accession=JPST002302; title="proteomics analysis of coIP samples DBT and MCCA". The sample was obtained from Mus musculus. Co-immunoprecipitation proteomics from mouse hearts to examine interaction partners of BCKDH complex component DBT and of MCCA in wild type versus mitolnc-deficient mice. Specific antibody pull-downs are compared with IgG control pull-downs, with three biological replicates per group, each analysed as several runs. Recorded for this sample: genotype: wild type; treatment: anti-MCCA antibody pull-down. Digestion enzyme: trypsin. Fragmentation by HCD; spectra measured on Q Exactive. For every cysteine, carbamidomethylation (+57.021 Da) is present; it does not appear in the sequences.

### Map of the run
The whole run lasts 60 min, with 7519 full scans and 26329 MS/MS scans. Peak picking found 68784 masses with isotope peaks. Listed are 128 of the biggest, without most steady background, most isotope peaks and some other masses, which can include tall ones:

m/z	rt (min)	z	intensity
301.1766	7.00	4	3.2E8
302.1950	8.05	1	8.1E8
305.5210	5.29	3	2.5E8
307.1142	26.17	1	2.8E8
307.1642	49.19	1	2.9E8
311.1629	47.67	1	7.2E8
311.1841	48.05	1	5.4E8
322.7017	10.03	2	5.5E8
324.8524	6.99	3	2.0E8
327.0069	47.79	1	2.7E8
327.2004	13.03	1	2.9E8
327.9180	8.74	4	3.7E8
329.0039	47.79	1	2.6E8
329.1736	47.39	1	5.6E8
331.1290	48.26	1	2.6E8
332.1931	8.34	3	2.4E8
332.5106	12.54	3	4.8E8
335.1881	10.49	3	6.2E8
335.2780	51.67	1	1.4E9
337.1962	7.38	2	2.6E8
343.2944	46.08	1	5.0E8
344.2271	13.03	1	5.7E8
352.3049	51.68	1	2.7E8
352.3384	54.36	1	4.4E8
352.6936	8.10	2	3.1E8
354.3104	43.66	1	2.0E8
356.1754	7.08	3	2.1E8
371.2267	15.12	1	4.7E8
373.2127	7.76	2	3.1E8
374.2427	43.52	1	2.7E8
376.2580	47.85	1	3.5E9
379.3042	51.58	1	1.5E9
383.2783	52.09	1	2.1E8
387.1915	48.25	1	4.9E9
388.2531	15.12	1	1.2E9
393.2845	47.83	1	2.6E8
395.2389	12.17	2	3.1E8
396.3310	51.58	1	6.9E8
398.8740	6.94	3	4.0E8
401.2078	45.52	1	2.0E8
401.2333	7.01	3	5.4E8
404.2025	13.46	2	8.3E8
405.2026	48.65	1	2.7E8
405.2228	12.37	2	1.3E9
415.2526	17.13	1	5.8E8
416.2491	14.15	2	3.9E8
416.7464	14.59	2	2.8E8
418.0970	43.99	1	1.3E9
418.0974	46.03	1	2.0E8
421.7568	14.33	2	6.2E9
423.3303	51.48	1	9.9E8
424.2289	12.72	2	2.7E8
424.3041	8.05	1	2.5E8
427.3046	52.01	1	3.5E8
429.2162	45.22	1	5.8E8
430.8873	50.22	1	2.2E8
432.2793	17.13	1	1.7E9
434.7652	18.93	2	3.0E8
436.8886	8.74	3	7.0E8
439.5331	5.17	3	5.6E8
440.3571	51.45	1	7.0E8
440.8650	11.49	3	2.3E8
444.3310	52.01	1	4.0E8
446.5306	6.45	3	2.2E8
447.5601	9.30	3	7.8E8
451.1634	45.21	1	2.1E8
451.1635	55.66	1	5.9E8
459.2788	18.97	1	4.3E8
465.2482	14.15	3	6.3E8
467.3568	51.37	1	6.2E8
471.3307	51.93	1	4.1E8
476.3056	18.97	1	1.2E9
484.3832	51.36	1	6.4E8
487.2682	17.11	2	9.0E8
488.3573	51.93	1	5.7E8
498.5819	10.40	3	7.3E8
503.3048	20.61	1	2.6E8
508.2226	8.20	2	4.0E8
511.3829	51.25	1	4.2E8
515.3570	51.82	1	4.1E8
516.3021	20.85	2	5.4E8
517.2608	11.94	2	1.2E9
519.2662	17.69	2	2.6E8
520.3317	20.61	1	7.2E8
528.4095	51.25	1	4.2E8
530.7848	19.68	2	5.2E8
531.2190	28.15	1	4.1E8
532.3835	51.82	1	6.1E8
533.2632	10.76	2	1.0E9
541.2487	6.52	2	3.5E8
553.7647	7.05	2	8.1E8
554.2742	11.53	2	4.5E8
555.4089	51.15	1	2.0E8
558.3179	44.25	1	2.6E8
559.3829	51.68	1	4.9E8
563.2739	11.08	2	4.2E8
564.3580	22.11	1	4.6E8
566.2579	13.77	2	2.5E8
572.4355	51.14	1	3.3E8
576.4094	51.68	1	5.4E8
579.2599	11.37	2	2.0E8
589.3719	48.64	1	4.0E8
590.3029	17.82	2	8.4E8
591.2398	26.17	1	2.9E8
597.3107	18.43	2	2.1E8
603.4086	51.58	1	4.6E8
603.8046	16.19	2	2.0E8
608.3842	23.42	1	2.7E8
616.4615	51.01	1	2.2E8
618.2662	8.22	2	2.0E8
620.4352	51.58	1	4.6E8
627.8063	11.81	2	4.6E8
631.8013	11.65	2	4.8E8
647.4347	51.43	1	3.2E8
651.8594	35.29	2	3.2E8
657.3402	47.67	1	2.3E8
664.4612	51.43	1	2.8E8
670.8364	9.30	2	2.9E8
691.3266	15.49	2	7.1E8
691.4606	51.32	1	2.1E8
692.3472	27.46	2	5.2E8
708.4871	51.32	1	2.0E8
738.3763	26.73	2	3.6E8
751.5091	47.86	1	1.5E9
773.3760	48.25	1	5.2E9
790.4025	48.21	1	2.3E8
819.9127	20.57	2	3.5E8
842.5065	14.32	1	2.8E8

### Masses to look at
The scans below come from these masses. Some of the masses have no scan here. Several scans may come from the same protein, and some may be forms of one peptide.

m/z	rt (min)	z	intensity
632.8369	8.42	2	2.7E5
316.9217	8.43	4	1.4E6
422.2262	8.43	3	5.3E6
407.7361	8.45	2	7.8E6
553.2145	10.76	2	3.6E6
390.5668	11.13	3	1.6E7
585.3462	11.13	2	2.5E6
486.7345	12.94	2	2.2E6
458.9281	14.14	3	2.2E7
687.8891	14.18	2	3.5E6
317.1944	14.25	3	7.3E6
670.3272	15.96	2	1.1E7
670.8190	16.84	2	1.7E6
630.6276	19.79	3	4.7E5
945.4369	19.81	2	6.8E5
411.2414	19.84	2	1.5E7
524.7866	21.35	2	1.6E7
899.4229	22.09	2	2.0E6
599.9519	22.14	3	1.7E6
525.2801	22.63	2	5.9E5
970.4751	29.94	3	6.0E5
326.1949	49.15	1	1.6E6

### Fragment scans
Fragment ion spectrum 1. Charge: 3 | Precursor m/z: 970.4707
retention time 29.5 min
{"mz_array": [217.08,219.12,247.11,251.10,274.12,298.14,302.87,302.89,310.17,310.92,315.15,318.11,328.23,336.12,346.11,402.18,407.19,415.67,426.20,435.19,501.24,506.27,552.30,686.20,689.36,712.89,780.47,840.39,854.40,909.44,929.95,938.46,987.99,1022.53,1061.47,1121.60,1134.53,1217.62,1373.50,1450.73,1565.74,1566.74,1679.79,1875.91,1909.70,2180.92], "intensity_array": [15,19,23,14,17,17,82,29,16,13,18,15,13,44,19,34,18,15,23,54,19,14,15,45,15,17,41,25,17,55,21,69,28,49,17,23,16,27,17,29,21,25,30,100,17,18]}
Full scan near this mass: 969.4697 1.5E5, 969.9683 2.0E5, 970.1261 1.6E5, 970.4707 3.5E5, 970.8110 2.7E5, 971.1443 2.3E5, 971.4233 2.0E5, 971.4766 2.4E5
Likeliest peptide: STM(+15.99)VVSWQVPVNDGGSQVIGYHLEYK - 99%
Source protein: Titin (Ttn, A2ASS6)
Labelled peaks: 1875.91: y17+, 938.46: y17++, 909.44: y7+, 435.19: b4+, 1022.53: y8+, 336.12: b3+, 402.18: internal-SWQ, 1679.79: y15+, 1450.73: y13+, 987.99: y18++, 1566.74: y14+ 13C, 840.39: y15++, 247.11: internal-M(+15.99)V, 426.20: internal-PVND, 1121.60: y9+, 1565.74: y14+, 929.95: y17-NH3++, 219.12: internal-M(+15.99)V-CO, 501.24: internal-VSWQ, 407.19: a4+, 315.15: internal-WQ, 274.12: internal-SW, 310.17: y2+, 552.30: y4+, 318.11: b3-H2O+, 689.36: y5+

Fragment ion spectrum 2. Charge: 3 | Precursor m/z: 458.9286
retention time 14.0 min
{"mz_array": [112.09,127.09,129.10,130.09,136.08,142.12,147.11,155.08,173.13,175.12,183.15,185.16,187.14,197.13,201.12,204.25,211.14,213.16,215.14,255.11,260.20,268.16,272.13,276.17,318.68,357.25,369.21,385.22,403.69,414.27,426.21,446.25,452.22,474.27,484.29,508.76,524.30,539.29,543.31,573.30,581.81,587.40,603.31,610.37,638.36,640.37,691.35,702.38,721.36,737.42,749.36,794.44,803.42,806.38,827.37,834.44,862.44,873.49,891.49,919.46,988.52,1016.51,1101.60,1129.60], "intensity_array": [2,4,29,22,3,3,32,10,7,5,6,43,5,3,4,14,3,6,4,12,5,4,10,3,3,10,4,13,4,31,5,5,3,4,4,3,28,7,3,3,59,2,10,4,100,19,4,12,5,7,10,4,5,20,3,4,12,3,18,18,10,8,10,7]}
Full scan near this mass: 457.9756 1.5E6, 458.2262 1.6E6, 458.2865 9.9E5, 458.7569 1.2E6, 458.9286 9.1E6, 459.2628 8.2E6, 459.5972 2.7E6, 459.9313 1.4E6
Likeliest peptide: VLDRPGPPEGPLK - 99%
Source protein: Titin (Ttn, A2ASS6)
Labelled peaks: 638.36: b6+, 581.81: y11++, 185.16: a2+, 147.11: y1+, 414.27: y4+, 129.10: y1-H2O+, 524.30: y10++, 130.09: y1-NH3+, 640.37: y6+, 891.49: y9+, 385.22: internal-LDR, 155.08: internal-PG, 272.13: internal-DR, 357.25: y3+, 737.42: y7+, 213.16: b2+, 183.15: internal-PL-CO, 426.21: internal-DRPG, 446.25: y9++, 260.20: y2+, 610.37: a6+, 268.16: internal-GPL, 127.09: internal-PG-CO, 794.44: y8+, 369.21: y7++, 484.29: b4+, 543.31: y5+, 873.49: y9-H2O+, 573.30: y11-NH3++, 211.14: internal-PL, 112.09: imm(R-NH3)

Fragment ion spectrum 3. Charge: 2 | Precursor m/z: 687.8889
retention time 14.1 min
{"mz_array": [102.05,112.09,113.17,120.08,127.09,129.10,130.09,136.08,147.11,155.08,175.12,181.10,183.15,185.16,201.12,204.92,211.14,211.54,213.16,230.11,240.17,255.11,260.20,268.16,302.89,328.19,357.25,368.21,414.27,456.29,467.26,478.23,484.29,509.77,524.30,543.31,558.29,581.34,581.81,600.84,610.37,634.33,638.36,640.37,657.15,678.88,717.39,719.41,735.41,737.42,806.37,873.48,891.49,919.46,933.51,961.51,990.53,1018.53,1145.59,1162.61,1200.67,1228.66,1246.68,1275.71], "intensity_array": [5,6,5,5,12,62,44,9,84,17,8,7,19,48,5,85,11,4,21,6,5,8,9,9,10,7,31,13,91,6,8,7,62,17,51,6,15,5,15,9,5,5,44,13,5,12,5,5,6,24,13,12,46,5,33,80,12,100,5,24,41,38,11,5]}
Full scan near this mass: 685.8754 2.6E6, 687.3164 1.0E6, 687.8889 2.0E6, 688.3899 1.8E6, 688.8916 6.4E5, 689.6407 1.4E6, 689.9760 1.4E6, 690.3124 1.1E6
The same neutral mass as scan 2, at another charge and at about the same time. The peaks in common include scan 2's y3+, y4+, y5+, y6+, y7+, y9+, y10++ and y11++.
Likeliest peptide: VLDRPGPPEGPLK - 99%
Source protein: Titin (Ttn, A2ASS6)
Labelled peaks: 1018.53: b10+, 414.27: y4+, 147.11: y1+, 961.51: b9+, 484.29: b4+, 129.10: y1-H2O+, 524.30: y10++, 185.16: a2+, 891.49: y9+, 130.09: y1-NH3+, 638.36: b6+, 1200.67: a12+, 1228.66: b12+, 933.51: a9+, 357.25: y3+, 1162.61: y11+, 737.42: y7+, 213.16: b2+, 183.15: internal-PL-CO, 155.08: internal-PG, 509.77: b10++, 558.29: b11++, 581.81: y11++, 640.37: y6+, 368.21: b7++, 990.53: a10+, 873.48: y9-H2O+, 127.09: internal-PG-CO, 678.88: parent-H2O++, 211.14: internal-PL, 260.20: y2+, 268.16: internal-GPL, 467.26: b4-NH3+, 478.23: internal-PGPPE, 328.19: b3+, 112.09: imm(R-NH3), 735.41: b7+, 456.29: a4+, 543.31: y5+, 610.37: a6+, 102.05: imm(E), 1145.59: y11-NH3+, 719.41: y7-H2O+, 581.34: b5+, 1275.71: y12+

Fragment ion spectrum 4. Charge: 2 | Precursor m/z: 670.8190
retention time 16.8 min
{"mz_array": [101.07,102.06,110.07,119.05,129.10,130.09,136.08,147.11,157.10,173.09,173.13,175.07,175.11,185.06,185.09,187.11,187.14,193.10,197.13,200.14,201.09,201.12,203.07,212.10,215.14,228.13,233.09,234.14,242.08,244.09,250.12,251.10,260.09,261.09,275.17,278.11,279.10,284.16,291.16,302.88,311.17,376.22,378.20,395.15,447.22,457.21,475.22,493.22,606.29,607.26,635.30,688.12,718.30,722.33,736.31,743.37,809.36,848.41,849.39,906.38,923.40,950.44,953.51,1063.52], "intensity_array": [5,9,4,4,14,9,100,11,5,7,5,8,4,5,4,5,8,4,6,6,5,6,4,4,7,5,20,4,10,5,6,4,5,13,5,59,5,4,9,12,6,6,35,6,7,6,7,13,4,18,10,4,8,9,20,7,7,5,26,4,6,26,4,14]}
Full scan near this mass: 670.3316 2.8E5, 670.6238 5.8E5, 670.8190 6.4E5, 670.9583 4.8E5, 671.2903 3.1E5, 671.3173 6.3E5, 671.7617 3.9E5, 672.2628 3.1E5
Likeliest peptide: YNLTLENN(+0.98)SGSK - 95%; YNLTLEN(+0.98)NSGSK - 5%
Localization is not certain.
Source protein: Titin (Ttn, A2ASS6)
Labelled peaks (top candidate): 136.08: imm(Y), 278.11: b2+, 378.20: y4+, 849.39: y8+, 950.44: y9+, 736.31: y7+, 607.26: y6+, 129.10: y1-H2O+, 1063.52: y10+, 493.22: y5+, 261.09: b2-NH3+, 147.11: y1+, 242.08: internal-N(+0.98)SG-H2O, 291.16: y3+, 102.06: imm(E), 130.09: y1-NH3+, 718.30: y7-H2O+, 175.07: internal-N(+0.98)S-CO, 187.14: internal-LT-CO, 215.14: internal-LT, 475.22: b4-NH3+, 250.12: a2+, 200.14: internal-NL-CO, 197.13: internal-LT-H2O, 228.13: internal-NL, 185.06: internal-N(+0.98)S-H2O, 848.41: b7+, 244.09: internal-EN, 260.09: internal-N(+0.98)SG, 203.07: internal-N(+0.98)S, 234.14: y2+

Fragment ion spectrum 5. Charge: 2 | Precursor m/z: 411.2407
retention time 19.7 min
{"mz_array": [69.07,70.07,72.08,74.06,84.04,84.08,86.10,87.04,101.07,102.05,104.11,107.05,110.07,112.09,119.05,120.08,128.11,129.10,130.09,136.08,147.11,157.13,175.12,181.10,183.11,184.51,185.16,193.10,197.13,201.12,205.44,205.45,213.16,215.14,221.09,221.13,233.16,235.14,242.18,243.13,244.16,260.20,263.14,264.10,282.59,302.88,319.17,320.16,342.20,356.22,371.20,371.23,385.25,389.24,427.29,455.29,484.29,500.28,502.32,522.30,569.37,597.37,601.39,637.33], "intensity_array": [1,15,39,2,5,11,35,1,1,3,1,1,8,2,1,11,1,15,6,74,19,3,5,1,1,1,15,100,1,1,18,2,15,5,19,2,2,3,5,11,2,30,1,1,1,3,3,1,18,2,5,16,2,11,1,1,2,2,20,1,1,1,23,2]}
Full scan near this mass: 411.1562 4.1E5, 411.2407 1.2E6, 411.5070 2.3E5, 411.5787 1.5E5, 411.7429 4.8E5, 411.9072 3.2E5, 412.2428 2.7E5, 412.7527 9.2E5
Likeliest peptide: GYVIELK - 98%
Source protein: Titin (Ttn, A2ASS6)
Labelled peaks: 193.10: a2+, 136.08: imm(Y), 72.08: imm(V), 86.10: imm(L/I), 260.20: y2+, 601.39: y5+, 502.32: y4+, 221.09: b2+, 147.11: y1+, 342.20: internal-VIE, 371.23: y3-H2O+, 129.10: y1-H2O+, 185.16: internal-VI-CO, 213.16: internal-VI, 243.13: internal-IE, 84.08: imm(K-NH3), 389.24: y3+, 130.09: y1-NH3+, 84.04: imm(E-H2O), 242.18: y2-H2O+, 215.14: internal-IE-CO, 235.14: internal-YV-CO, 102.05: imm(E), 356.22: internal-IEL, 455.29: internal-VIEL, 320.16: b3+, 263.14: internal-YV

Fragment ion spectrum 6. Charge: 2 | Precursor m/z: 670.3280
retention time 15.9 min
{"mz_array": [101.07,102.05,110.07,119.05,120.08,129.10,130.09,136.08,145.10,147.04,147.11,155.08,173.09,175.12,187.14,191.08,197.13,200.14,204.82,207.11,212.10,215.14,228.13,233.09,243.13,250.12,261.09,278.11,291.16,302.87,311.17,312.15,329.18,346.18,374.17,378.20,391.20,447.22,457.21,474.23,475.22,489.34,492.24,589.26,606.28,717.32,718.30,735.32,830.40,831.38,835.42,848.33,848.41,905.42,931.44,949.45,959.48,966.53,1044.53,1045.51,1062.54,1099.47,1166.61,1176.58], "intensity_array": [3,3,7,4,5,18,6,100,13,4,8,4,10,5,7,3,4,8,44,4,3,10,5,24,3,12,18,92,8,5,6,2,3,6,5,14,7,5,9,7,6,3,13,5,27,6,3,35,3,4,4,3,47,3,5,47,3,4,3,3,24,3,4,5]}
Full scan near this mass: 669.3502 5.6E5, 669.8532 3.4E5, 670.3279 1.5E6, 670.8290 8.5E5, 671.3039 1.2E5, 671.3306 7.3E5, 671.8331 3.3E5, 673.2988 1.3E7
Relative to scan 4, the neutral mass is about 0.98 Da lighter. Shared peaks include scan 4's b2+, b7+, y1+, y3+ and y4+. Shifted by that mass: that scan's y6+ to 606.28, y7+ to 735.32, y9+ to 949.45, y10+ to 1062.54.
Likeliest peptide: YNLTLENNSGSK - 99%
Source protein: Titin (Ttn, A2ASS6)
Labelled peaks: 136.08: imm(Y), 278.11: b2+, 949.45: y9+, 848.41: b7+, 735.32: y7+, 606.28: y6+, 1062.54: y10+, 129.10: y1-H2O+, 261.09: b2-NH3+, 378.20: y4+, 492.24: b4+, 250.12: a2+, 215.14: internal-LT, 200.14: internal-NL-CO, 147.11: y1+, 291.16: y3+, 391.20: b3+, 474.23: b4-H2O+, 187.14: internal-LT-CO, 130.09: y1-NH3+, 475.22: b4-NH3+, 311.17: internal-NLT-H2O, 717.32: y7-H2O+, 1176.58: y11+, 228.13: internal-NL, 931.44: y9-H2O+, 589.26: y6-NH3+, 374.17: b3-NH3+, 197.13: internal-LT-H2O, 831.38: b7-NH3+, 1044.53: y10-H2O+, 718.30: y7-NH3+, 329.18: internal-NLT, 1045.51: y10-NH3+, 830.40: b7-H2O+, 243.13: internal-LE, 102.05: imm(E)

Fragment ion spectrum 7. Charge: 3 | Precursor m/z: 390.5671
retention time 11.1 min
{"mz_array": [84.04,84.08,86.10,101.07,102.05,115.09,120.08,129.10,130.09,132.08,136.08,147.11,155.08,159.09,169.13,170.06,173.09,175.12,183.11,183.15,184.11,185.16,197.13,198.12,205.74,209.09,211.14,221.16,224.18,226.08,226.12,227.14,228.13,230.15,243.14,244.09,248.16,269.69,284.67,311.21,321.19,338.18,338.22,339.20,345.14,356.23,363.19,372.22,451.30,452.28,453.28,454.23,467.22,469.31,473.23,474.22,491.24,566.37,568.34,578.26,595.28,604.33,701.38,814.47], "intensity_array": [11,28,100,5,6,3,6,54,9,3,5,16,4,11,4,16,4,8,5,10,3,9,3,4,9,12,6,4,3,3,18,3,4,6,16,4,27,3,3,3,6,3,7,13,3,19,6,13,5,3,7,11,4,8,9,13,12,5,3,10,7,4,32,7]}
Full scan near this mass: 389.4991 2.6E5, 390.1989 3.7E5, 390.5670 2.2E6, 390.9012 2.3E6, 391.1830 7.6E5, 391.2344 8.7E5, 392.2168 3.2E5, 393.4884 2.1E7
Likeliest peptide: LNKIPIQDTK - 99%
Source protein: Titin (Ttn, A2ASS6)
Labelled peaks: 86.10: imm(L/I), 129.10: y1-H2O+, 701.38: y6+, 84.08: imm(K-NH3), 248.16: y2+, 356.23: b3+, 243.14: internal-NK, 147.11: y1+, 339.20: b3-NH3+, 474.22: y4-NH3+, 491.24: y4+, 454.23: internal-PIQD, 84.04: imm(Q-NH3), 183.15: internal-IP-CO, 130.09: y1-NH3+, 473.23: y4-H2O+, 469.31: b4+, 453.28: internal-NKIP, 338.22: b3-H2O+, 814.47: y7+, 363.19: y3+, 230.15: y2-H2O+, 211.14: internal-IP, 101.07: imm(Q), 566.37: b5+, 451.30: b4-H2O+, 173.09: y3-H2O++, 228.13: b2+, 604.33: y5+, 244.09: internal-QD, 452.28: b4-NH3+, 345.14: internal-QDT

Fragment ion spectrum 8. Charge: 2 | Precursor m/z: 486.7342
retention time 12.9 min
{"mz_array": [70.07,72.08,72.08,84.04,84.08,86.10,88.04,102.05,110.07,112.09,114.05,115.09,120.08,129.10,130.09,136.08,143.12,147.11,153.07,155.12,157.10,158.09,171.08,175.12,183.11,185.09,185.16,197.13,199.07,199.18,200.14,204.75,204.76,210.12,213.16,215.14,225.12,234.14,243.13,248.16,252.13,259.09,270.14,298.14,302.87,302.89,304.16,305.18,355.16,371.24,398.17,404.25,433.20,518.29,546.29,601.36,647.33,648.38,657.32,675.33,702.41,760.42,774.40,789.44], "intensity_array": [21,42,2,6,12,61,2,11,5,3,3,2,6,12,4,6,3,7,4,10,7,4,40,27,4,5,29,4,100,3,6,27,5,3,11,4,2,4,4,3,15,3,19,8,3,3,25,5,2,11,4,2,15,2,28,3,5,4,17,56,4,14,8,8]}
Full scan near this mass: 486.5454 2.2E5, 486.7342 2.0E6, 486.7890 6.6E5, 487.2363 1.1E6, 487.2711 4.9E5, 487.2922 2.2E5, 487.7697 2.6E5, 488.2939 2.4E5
Likeliest peptide: (+26.02)-DGVEIEER - 85%
Source protein: Titin (Ttn, A2ASS6)
Labelled peaks: 199.07: b2+, 86.10: imm(L/I), 675.33: y5+, 72.08: imm(V), 171.08: a2+, 546.29: y4+, 175.12: y1+, 304.16: y2+, 270.14: a3+, 657.32: y5-H2O+, 433.20: y3+, 129.10: internal-GV-CO, 102.05: imm(E), 774.40: y6+, 298.14: b3+, 157.10: internal-GV, 84.04: imm(E-H2O), 243.13: internal-EI, 215.14: internal-EI-CO, 158.09: y1-NH3+, 112.09: imm(R-NH3), 114.05: a1+, 259.09: internal-EE, 88.04: imm(D), 225.12: internal-EI-H2O

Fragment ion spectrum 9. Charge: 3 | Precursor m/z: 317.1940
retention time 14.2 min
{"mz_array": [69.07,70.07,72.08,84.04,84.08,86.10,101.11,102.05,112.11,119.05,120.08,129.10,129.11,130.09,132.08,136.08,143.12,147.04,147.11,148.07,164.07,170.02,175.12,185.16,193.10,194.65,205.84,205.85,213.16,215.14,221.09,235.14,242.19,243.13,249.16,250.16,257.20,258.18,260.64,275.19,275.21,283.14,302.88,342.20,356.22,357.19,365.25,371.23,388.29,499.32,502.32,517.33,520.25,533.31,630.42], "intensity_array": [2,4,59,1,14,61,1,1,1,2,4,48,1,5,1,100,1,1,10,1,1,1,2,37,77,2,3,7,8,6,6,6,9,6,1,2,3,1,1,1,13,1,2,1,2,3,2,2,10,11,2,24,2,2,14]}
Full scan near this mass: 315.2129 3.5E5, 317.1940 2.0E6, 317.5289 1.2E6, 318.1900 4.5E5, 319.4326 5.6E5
Against scan 5, this peptide measures about 128.09 Da heavier. The peaks in common include scan 5's b2+ and y1+. Shifted by that mass: that scan's y2+ to 388.29 (y3+ here), y3+ to 517.33 (y4+ here), y4+ to 630.42 (y5+ here).
Likeliest peptide: GYVIELKK - 99%
Source protein: Titin (Ttn, A2ASS6)
Labelled peaks: 136.08: imm(Y), 193.10: a2+, 86.10: imm(L/I), 72.08: imm(V), 129.10: y1-H2O+, 185.16: internal-VI-CO, 517.33: y4+, 630.42: y5+, 84.08: imm(K-NH3), 275.21: y2+, 499.32: y4-H2O+, 147.11: y1+, 388.29: y3+, 242.19: internal-LK, 213.16: internal-VI, 243.13: internal-IE, 221.09: b2+, 215.14: internal-IE-CO, 130.09: y1-NH3+, 257.20: y2-H2O+, 371.23: internal-ELK, 365.25: y6++, 250.16: y4-H2O++, 356.22: internal-IEL, 194.65: y3++, 258.18: y2-NH3+, 102.05: imm(E), 342.20: internal-VIE, 101.11: imm(K), 84.04: imm(E-H2O)

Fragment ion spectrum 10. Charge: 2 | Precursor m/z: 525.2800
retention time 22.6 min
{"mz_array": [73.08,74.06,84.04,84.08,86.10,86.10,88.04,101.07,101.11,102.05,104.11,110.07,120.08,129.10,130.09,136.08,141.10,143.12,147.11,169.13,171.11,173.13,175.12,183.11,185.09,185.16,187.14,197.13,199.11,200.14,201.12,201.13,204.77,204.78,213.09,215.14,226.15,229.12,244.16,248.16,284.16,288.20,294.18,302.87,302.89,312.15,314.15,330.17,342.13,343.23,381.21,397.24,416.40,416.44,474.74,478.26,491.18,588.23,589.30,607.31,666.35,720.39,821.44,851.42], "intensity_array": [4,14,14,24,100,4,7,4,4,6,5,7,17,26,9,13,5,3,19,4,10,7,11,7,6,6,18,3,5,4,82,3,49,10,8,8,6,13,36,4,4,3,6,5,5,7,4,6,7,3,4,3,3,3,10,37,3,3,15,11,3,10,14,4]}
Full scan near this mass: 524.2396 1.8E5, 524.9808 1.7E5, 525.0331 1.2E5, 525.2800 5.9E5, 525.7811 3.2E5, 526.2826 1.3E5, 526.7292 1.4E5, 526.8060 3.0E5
Likeliest peptide: DLTIQ(+0.98)PSFK - 99%
Source protein: Titin (Ttn, A2ASS6)
Labelled peaks: 86.10: imm(L/I), 201.12: a2+, 478.26: y4+, 129.10: y1-H2O+, 84.08: imm(K-NH3), 147.11: y1+, 187.14: internal-LT-CO, 120.08: imm(F), 589.30: y5-H2O+, 74.06: imm(T), 821.44: y7+, 229.12: b2+, 607.31: y5+, 720.39: y6+, 130.09: y1-NH3+, 215.14: internal-LT, 312.15: b3-H2O+, 88.04: a1+, 294.18: y2+, 330.17: b3+, 185.09: internal-PS, 381.21: y3+, 101.11: imm(K), 197.13: internal-LT-H2O

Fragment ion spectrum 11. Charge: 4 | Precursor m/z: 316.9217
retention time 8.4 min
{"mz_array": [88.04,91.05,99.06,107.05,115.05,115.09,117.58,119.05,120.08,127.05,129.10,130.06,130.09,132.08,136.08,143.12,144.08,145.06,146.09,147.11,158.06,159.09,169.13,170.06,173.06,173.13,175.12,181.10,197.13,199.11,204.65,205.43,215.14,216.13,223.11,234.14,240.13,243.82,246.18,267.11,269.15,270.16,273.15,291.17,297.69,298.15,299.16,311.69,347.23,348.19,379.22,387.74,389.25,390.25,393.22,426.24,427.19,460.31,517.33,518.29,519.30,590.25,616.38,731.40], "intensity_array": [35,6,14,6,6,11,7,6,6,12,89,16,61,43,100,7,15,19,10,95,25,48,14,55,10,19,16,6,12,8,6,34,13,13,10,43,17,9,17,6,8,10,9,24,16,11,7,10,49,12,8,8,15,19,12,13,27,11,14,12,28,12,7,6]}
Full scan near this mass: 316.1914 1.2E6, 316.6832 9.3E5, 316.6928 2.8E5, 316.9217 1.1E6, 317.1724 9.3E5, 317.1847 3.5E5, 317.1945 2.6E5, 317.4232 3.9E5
Likeliest peptide: WKKPVYDGGSK - 90%
Source protein: Titin (Ttn, A2ASS6)
Labelled peaks: 136.08: imm(Y), 147.11: y1+, 129.10: y1-H2O+, 130.09: y1-NH3+, 159.09: imm(W), 234.14: y2+, 88.04: imm(D), 291.17: y3+, 426.24: b3-NH3+, 216.13: y2-H2O+, 393.22: b6-NH3++, 348.19: y4+, 298.15: b2-NH3+, 311.69: b5-NH3++, 146.09: y3++, 223.11: y5-H2O++, 273.15: y3-H2O+, 117.58: y2++

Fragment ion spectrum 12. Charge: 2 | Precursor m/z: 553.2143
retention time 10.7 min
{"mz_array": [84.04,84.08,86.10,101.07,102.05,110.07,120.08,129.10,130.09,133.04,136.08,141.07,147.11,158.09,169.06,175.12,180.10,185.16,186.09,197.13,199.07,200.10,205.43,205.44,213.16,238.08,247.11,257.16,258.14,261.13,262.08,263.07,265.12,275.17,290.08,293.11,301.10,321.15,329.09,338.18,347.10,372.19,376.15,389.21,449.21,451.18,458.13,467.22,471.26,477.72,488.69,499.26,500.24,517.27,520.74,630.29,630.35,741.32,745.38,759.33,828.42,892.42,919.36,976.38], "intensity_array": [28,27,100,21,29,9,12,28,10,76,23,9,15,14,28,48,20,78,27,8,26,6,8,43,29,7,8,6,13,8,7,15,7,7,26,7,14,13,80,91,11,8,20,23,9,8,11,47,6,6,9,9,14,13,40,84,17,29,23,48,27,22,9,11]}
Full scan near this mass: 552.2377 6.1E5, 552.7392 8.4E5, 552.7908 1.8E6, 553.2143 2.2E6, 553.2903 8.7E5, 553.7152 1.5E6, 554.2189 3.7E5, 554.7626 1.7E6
Likeliest peptide: EGCEYEYR - 99%
Source protein: Titin (Ttn, A2ASS6)
Labelled peaks: 338.18: y2+, 630.29: y4+, 329.09: b3-H2O+, 133.04: imm(C(cam)), 759.33: y5+, 175.12: y1+, 467.22: y3+, 741.32: y5-H2O+, 102.05: a1+, 84.04: imm(E-H2O), 169.06: b2-H2O+, 136.08: imm(Y), 158.09: y1-NH3+, 321.15: y2-NH3+, 976.38: y7+, 347.10: b3+, 458.13: b4-H2O+, 449.21: y3-H2O+, 919.36: y6+, 488.69: y7++, 451.18: y6-H2O++
Probably mixed in: VLM(+15.99)DLQNQK, 2+, precursor 552.79. Ions: 147.11: y1+, 213.16: b2+, 275.17: y2+, 389.21: y3+, 517.27: y4+, 630.35: y5+, 745.38: y6+, 892.42: y7+

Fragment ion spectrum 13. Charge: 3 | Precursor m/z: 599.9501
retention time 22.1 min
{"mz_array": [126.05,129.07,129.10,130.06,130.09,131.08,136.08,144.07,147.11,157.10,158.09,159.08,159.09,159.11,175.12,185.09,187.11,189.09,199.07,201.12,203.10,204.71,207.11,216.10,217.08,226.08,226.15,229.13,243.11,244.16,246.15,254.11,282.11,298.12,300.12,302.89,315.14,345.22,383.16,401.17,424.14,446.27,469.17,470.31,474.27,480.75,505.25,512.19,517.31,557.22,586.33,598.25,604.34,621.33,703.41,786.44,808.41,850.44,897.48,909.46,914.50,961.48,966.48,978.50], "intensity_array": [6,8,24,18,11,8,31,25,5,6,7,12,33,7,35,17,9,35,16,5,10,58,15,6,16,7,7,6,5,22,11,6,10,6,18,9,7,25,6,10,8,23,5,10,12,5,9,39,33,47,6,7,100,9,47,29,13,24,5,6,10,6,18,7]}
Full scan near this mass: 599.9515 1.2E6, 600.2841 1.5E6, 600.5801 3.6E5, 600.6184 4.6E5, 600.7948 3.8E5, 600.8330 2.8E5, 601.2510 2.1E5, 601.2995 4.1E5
Likeliest peptide: DTTTTNWQM(+15.99)VSATVAR - 99%
Source protein: Titin (Ttn, A2ASS6)
Labelled peaks: 604.34: y6+, 703.41: y7+, 189.09: a2+, 175.12: y1+, 517.31: y5+, 159.09: imm(W), 786.44: y8-CH4SO+, 345.22: y3+, 850.44: y8+, 446.27: y4+, 300.12: b3-H2O+, 185.09: internal-TT-H2O, 199.07: b2-H2O+, 217.08: b2+, 159.08: internal-SA, 246.15: y2+, 203.10: internal-TT, 401.17: b4-H2O+, 914.50: y9-CH4SO+, 187.11: internal-VS, 131.08: internal-SA-CO, 158.09: y1-NH3+, 159.11: internal-VS-CO, 315.14: internal-WQ, 978.50: y9+, 216.10: internal-TN, 961.48: y9-NH3+, 586.33: y6-H2O+, 229.13: y2-NH3+, 201.12: internal-TV, 480.75: y9-H2O++

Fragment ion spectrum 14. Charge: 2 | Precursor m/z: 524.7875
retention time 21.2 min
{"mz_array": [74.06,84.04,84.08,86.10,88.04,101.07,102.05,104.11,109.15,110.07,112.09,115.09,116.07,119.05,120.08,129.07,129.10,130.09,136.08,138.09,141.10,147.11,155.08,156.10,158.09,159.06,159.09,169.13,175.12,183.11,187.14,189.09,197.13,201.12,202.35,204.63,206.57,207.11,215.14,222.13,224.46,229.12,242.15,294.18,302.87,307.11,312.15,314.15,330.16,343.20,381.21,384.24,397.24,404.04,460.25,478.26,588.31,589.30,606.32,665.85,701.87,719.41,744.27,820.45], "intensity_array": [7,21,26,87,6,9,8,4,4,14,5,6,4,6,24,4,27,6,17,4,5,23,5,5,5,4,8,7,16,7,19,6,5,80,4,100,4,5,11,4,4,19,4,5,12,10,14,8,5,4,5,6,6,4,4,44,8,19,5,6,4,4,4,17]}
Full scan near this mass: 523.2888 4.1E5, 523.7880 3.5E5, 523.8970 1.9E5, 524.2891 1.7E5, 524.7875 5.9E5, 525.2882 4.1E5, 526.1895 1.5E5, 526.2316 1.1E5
Compared with scan 10, this peptide measures about 0.98 Da lighter. Recurring here: that scan's b2+, b3+, y1+, y2+, y3+ and y4+. Shifted by that mass: that scan's y5+ to 606.32, y6+ to 719.41, y7+ to 820.45.
Likeliest peptide: DLTIQPSFK - 99%
Source protein: Titin (Ttn, A2ASS6)
Labelled peaks: 86.10: imm(L/I), 201.12: a2+, 478.26: y4+, 129.10: y1-H2O+, 84.08: imm(K-NH3), 120.08: imm(F), 147.11: y1+, 84.04: imm(Q-NH3), 187.14: internal-LT-CO, 229.12: b2+, 589.30: y5-NH3+, 820.45: y7+, 312.15: b3-H2O+, 215.14: internal-LT, 101.07: imm(Q), 588.31: y5-H2O+, 74.06: imm(T), 130.09: y1-NH3+, 88.04: a1+, 330.16: b3+, 197.13: internal-LT-H2O, 294.18: y2+, 606.32: y5+, 381.21: y3+, 719.41: y6+, 343.20: internal-TIQ, 242.15: internal-IQ, 460.25: y4-H2O+

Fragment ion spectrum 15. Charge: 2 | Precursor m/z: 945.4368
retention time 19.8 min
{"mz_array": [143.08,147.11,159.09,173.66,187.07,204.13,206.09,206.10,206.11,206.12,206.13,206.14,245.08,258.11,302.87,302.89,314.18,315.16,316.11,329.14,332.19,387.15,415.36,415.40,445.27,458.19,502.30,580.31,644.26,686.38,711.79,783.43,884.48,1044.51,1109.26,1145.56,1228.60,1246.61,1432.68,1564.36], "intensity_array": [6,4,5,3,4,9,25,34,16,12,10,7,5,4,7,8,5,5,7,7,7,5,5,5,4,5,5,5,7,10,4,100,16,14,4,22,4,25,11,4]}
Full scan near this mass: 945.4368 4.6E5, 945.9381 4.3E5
Likeliest peptide: AAADEWTTCTPPSGLQGK - 99%
Source protein: Titin (Ttn, A2ASS6)
Labelled peaks: 783.43: y8+, 1246.61: y12+, 1145.56: y11+, 884.48: y9+, 1044.51: y10+, 1432.68: y13+, 686.38: y7+, 204.13: y2+, 316.11: internal-ADE, 644.26: b6+, 332.19: y3+, 329.14: b4+, 143.08: b2+, 458.19: b5+, 315.16: y3-NH3+, 387.15: internal-AADE, 159.09: imm(W), 314.18: y3-H2O+, 502.30: y5+, 245.08: internal-DE, 580.31: internal-PPSGLQ, 258.11: internal-AAD, 1228.60: y12-H2O+, 187.07: internal-AD, 147.11: y1+, 445.27: y4+

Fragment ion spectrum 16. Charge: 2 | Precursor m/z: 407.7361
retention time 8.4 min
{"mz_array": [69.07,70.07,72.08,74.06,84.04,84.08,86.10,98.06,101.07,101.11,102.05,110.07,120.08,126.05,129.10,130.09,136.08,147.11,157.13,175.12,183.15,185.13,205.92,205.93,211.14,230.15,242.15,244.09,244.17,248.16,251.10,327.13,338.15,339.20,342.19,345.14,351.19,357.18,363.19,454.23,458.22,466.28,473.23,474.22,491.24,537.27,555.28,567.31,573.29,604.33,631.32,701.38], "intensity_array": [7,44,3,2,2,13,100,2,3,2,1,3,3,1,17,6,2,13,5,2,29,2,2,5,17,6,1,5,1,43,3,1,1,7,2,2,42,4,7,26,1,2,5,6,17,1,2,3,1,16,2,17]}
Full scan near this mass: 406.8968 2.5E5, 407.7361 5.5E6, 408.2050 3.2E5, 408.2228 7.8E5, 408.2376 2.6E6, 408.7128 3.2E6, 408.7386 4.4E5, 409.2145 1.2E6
Against scan 7, this peptide measures about 355.22 Da lighter. The peaks in common include that scan's y1+, y2+, y3+, y4+, y5+ and y6+. Shifted by that mass: that scan's b5+ to 211.14 (b2+ here).
Likeliest peptide: IPIQDTK - 99%
Source protein: Titin (Ttn, A2ASS6)
Labelled peaks: 86.10: imm(L/I), 70.07: imm(P), 248.16: y2+, 351.19: y6++, 183.15: a2+, 454.23: internal-PIQD, 701.38: y6+, 129.10: y1-H2O+, 211.14: b2+, 491.24: y4+, 604.33: y5+, 84.08: imm(K-NH3), 147.11: y1+, 339.20: internal-PIQ, 363.19: y3+, 130.09: y1-NH3+, 474.22: y4-NH3+, 230.15: y2-H2O+, 473.23: y4-H2O+, 244.09: internal-QD, 357.18: internal-IQD, 567.31: b5+, 101.07: imm(Q), 555.28: internal-PIQDT, 84.04: imm(Q-NH3), 101.11: imm(K), 345.14: internal-QDT, 74.06: imm(T), 342.19: y6-H2O++, 242.15: internal-IQ, 327.13: internal-QDT-H2O, 458.22: internal-IQDT

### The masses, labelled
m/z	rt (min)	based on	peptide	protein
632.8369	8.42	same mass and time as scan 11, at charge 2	WKKPVYDGGSK	Ttn
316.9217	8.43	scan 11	WKKPVYDGGSK	Ttn
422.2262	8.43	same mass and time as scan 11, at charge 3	WKKPVYDGGSK	Ttn
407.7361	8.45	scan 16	IPIQDTK	Ttn
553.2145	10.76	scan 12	EGCEYEYR	Ttn
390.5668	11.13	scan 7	LNKIPIQDTK	Ttn
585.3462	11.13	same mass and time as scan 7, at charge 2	LNKIPIQDTK	Ttn
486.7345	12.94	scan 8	(+26.02)-DGVEIEER	Ttn
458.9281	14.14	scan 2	VLDRPGPPEGPLK	Ttn
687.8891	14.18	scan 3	VLDRPGPPEGPLK	Ttn
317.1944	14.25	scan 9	GYVIELKK	Ttn
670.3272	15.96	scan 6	YNLTLENNSGSK	Ttn
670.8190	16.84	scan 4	YNLTLENN(+0.98)SGSK (site uncertain)	Ttn
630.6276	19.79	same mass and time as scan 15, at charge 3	AAADEWTTCTPPSGLQGK	Ttn
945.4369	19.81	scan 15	AAADEWTTCTPPSGLQGK	Ttn
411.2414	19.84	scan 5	GYVIELK	Ttn
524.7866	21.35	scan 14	DLTIQPSFK	Ttn
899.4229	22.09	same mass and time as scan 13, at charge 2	DTTTTNWQM(+15.99)VSATVAR	Ttn
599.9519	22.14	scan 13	DTTTTNWQM(+15.99)VSATVAR	Ttn
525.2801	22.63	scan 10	DLTIQ(+0.98)PSFK	Ttn
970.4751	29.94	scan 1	STM(+15.99)VVSWQVPVNDGGSQVIGYHLEYK	Ttn
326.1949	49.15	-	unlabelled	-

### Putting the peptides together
- Scans 1, 2, 3, 4, 5, 6, 7, 8, 9, 10, 11, 12, 13, 14, 15 and 16: 13 peptides of Titin (Ttn, A2ASS6). These scans cover residues 26096-26104, 26235-26250, 26343-26352, 26412-26422, 26587-26599, 26825-26850, 26965-26976, 27390-27415, 27615-27622 and 27838-27845 of its 35213 residues.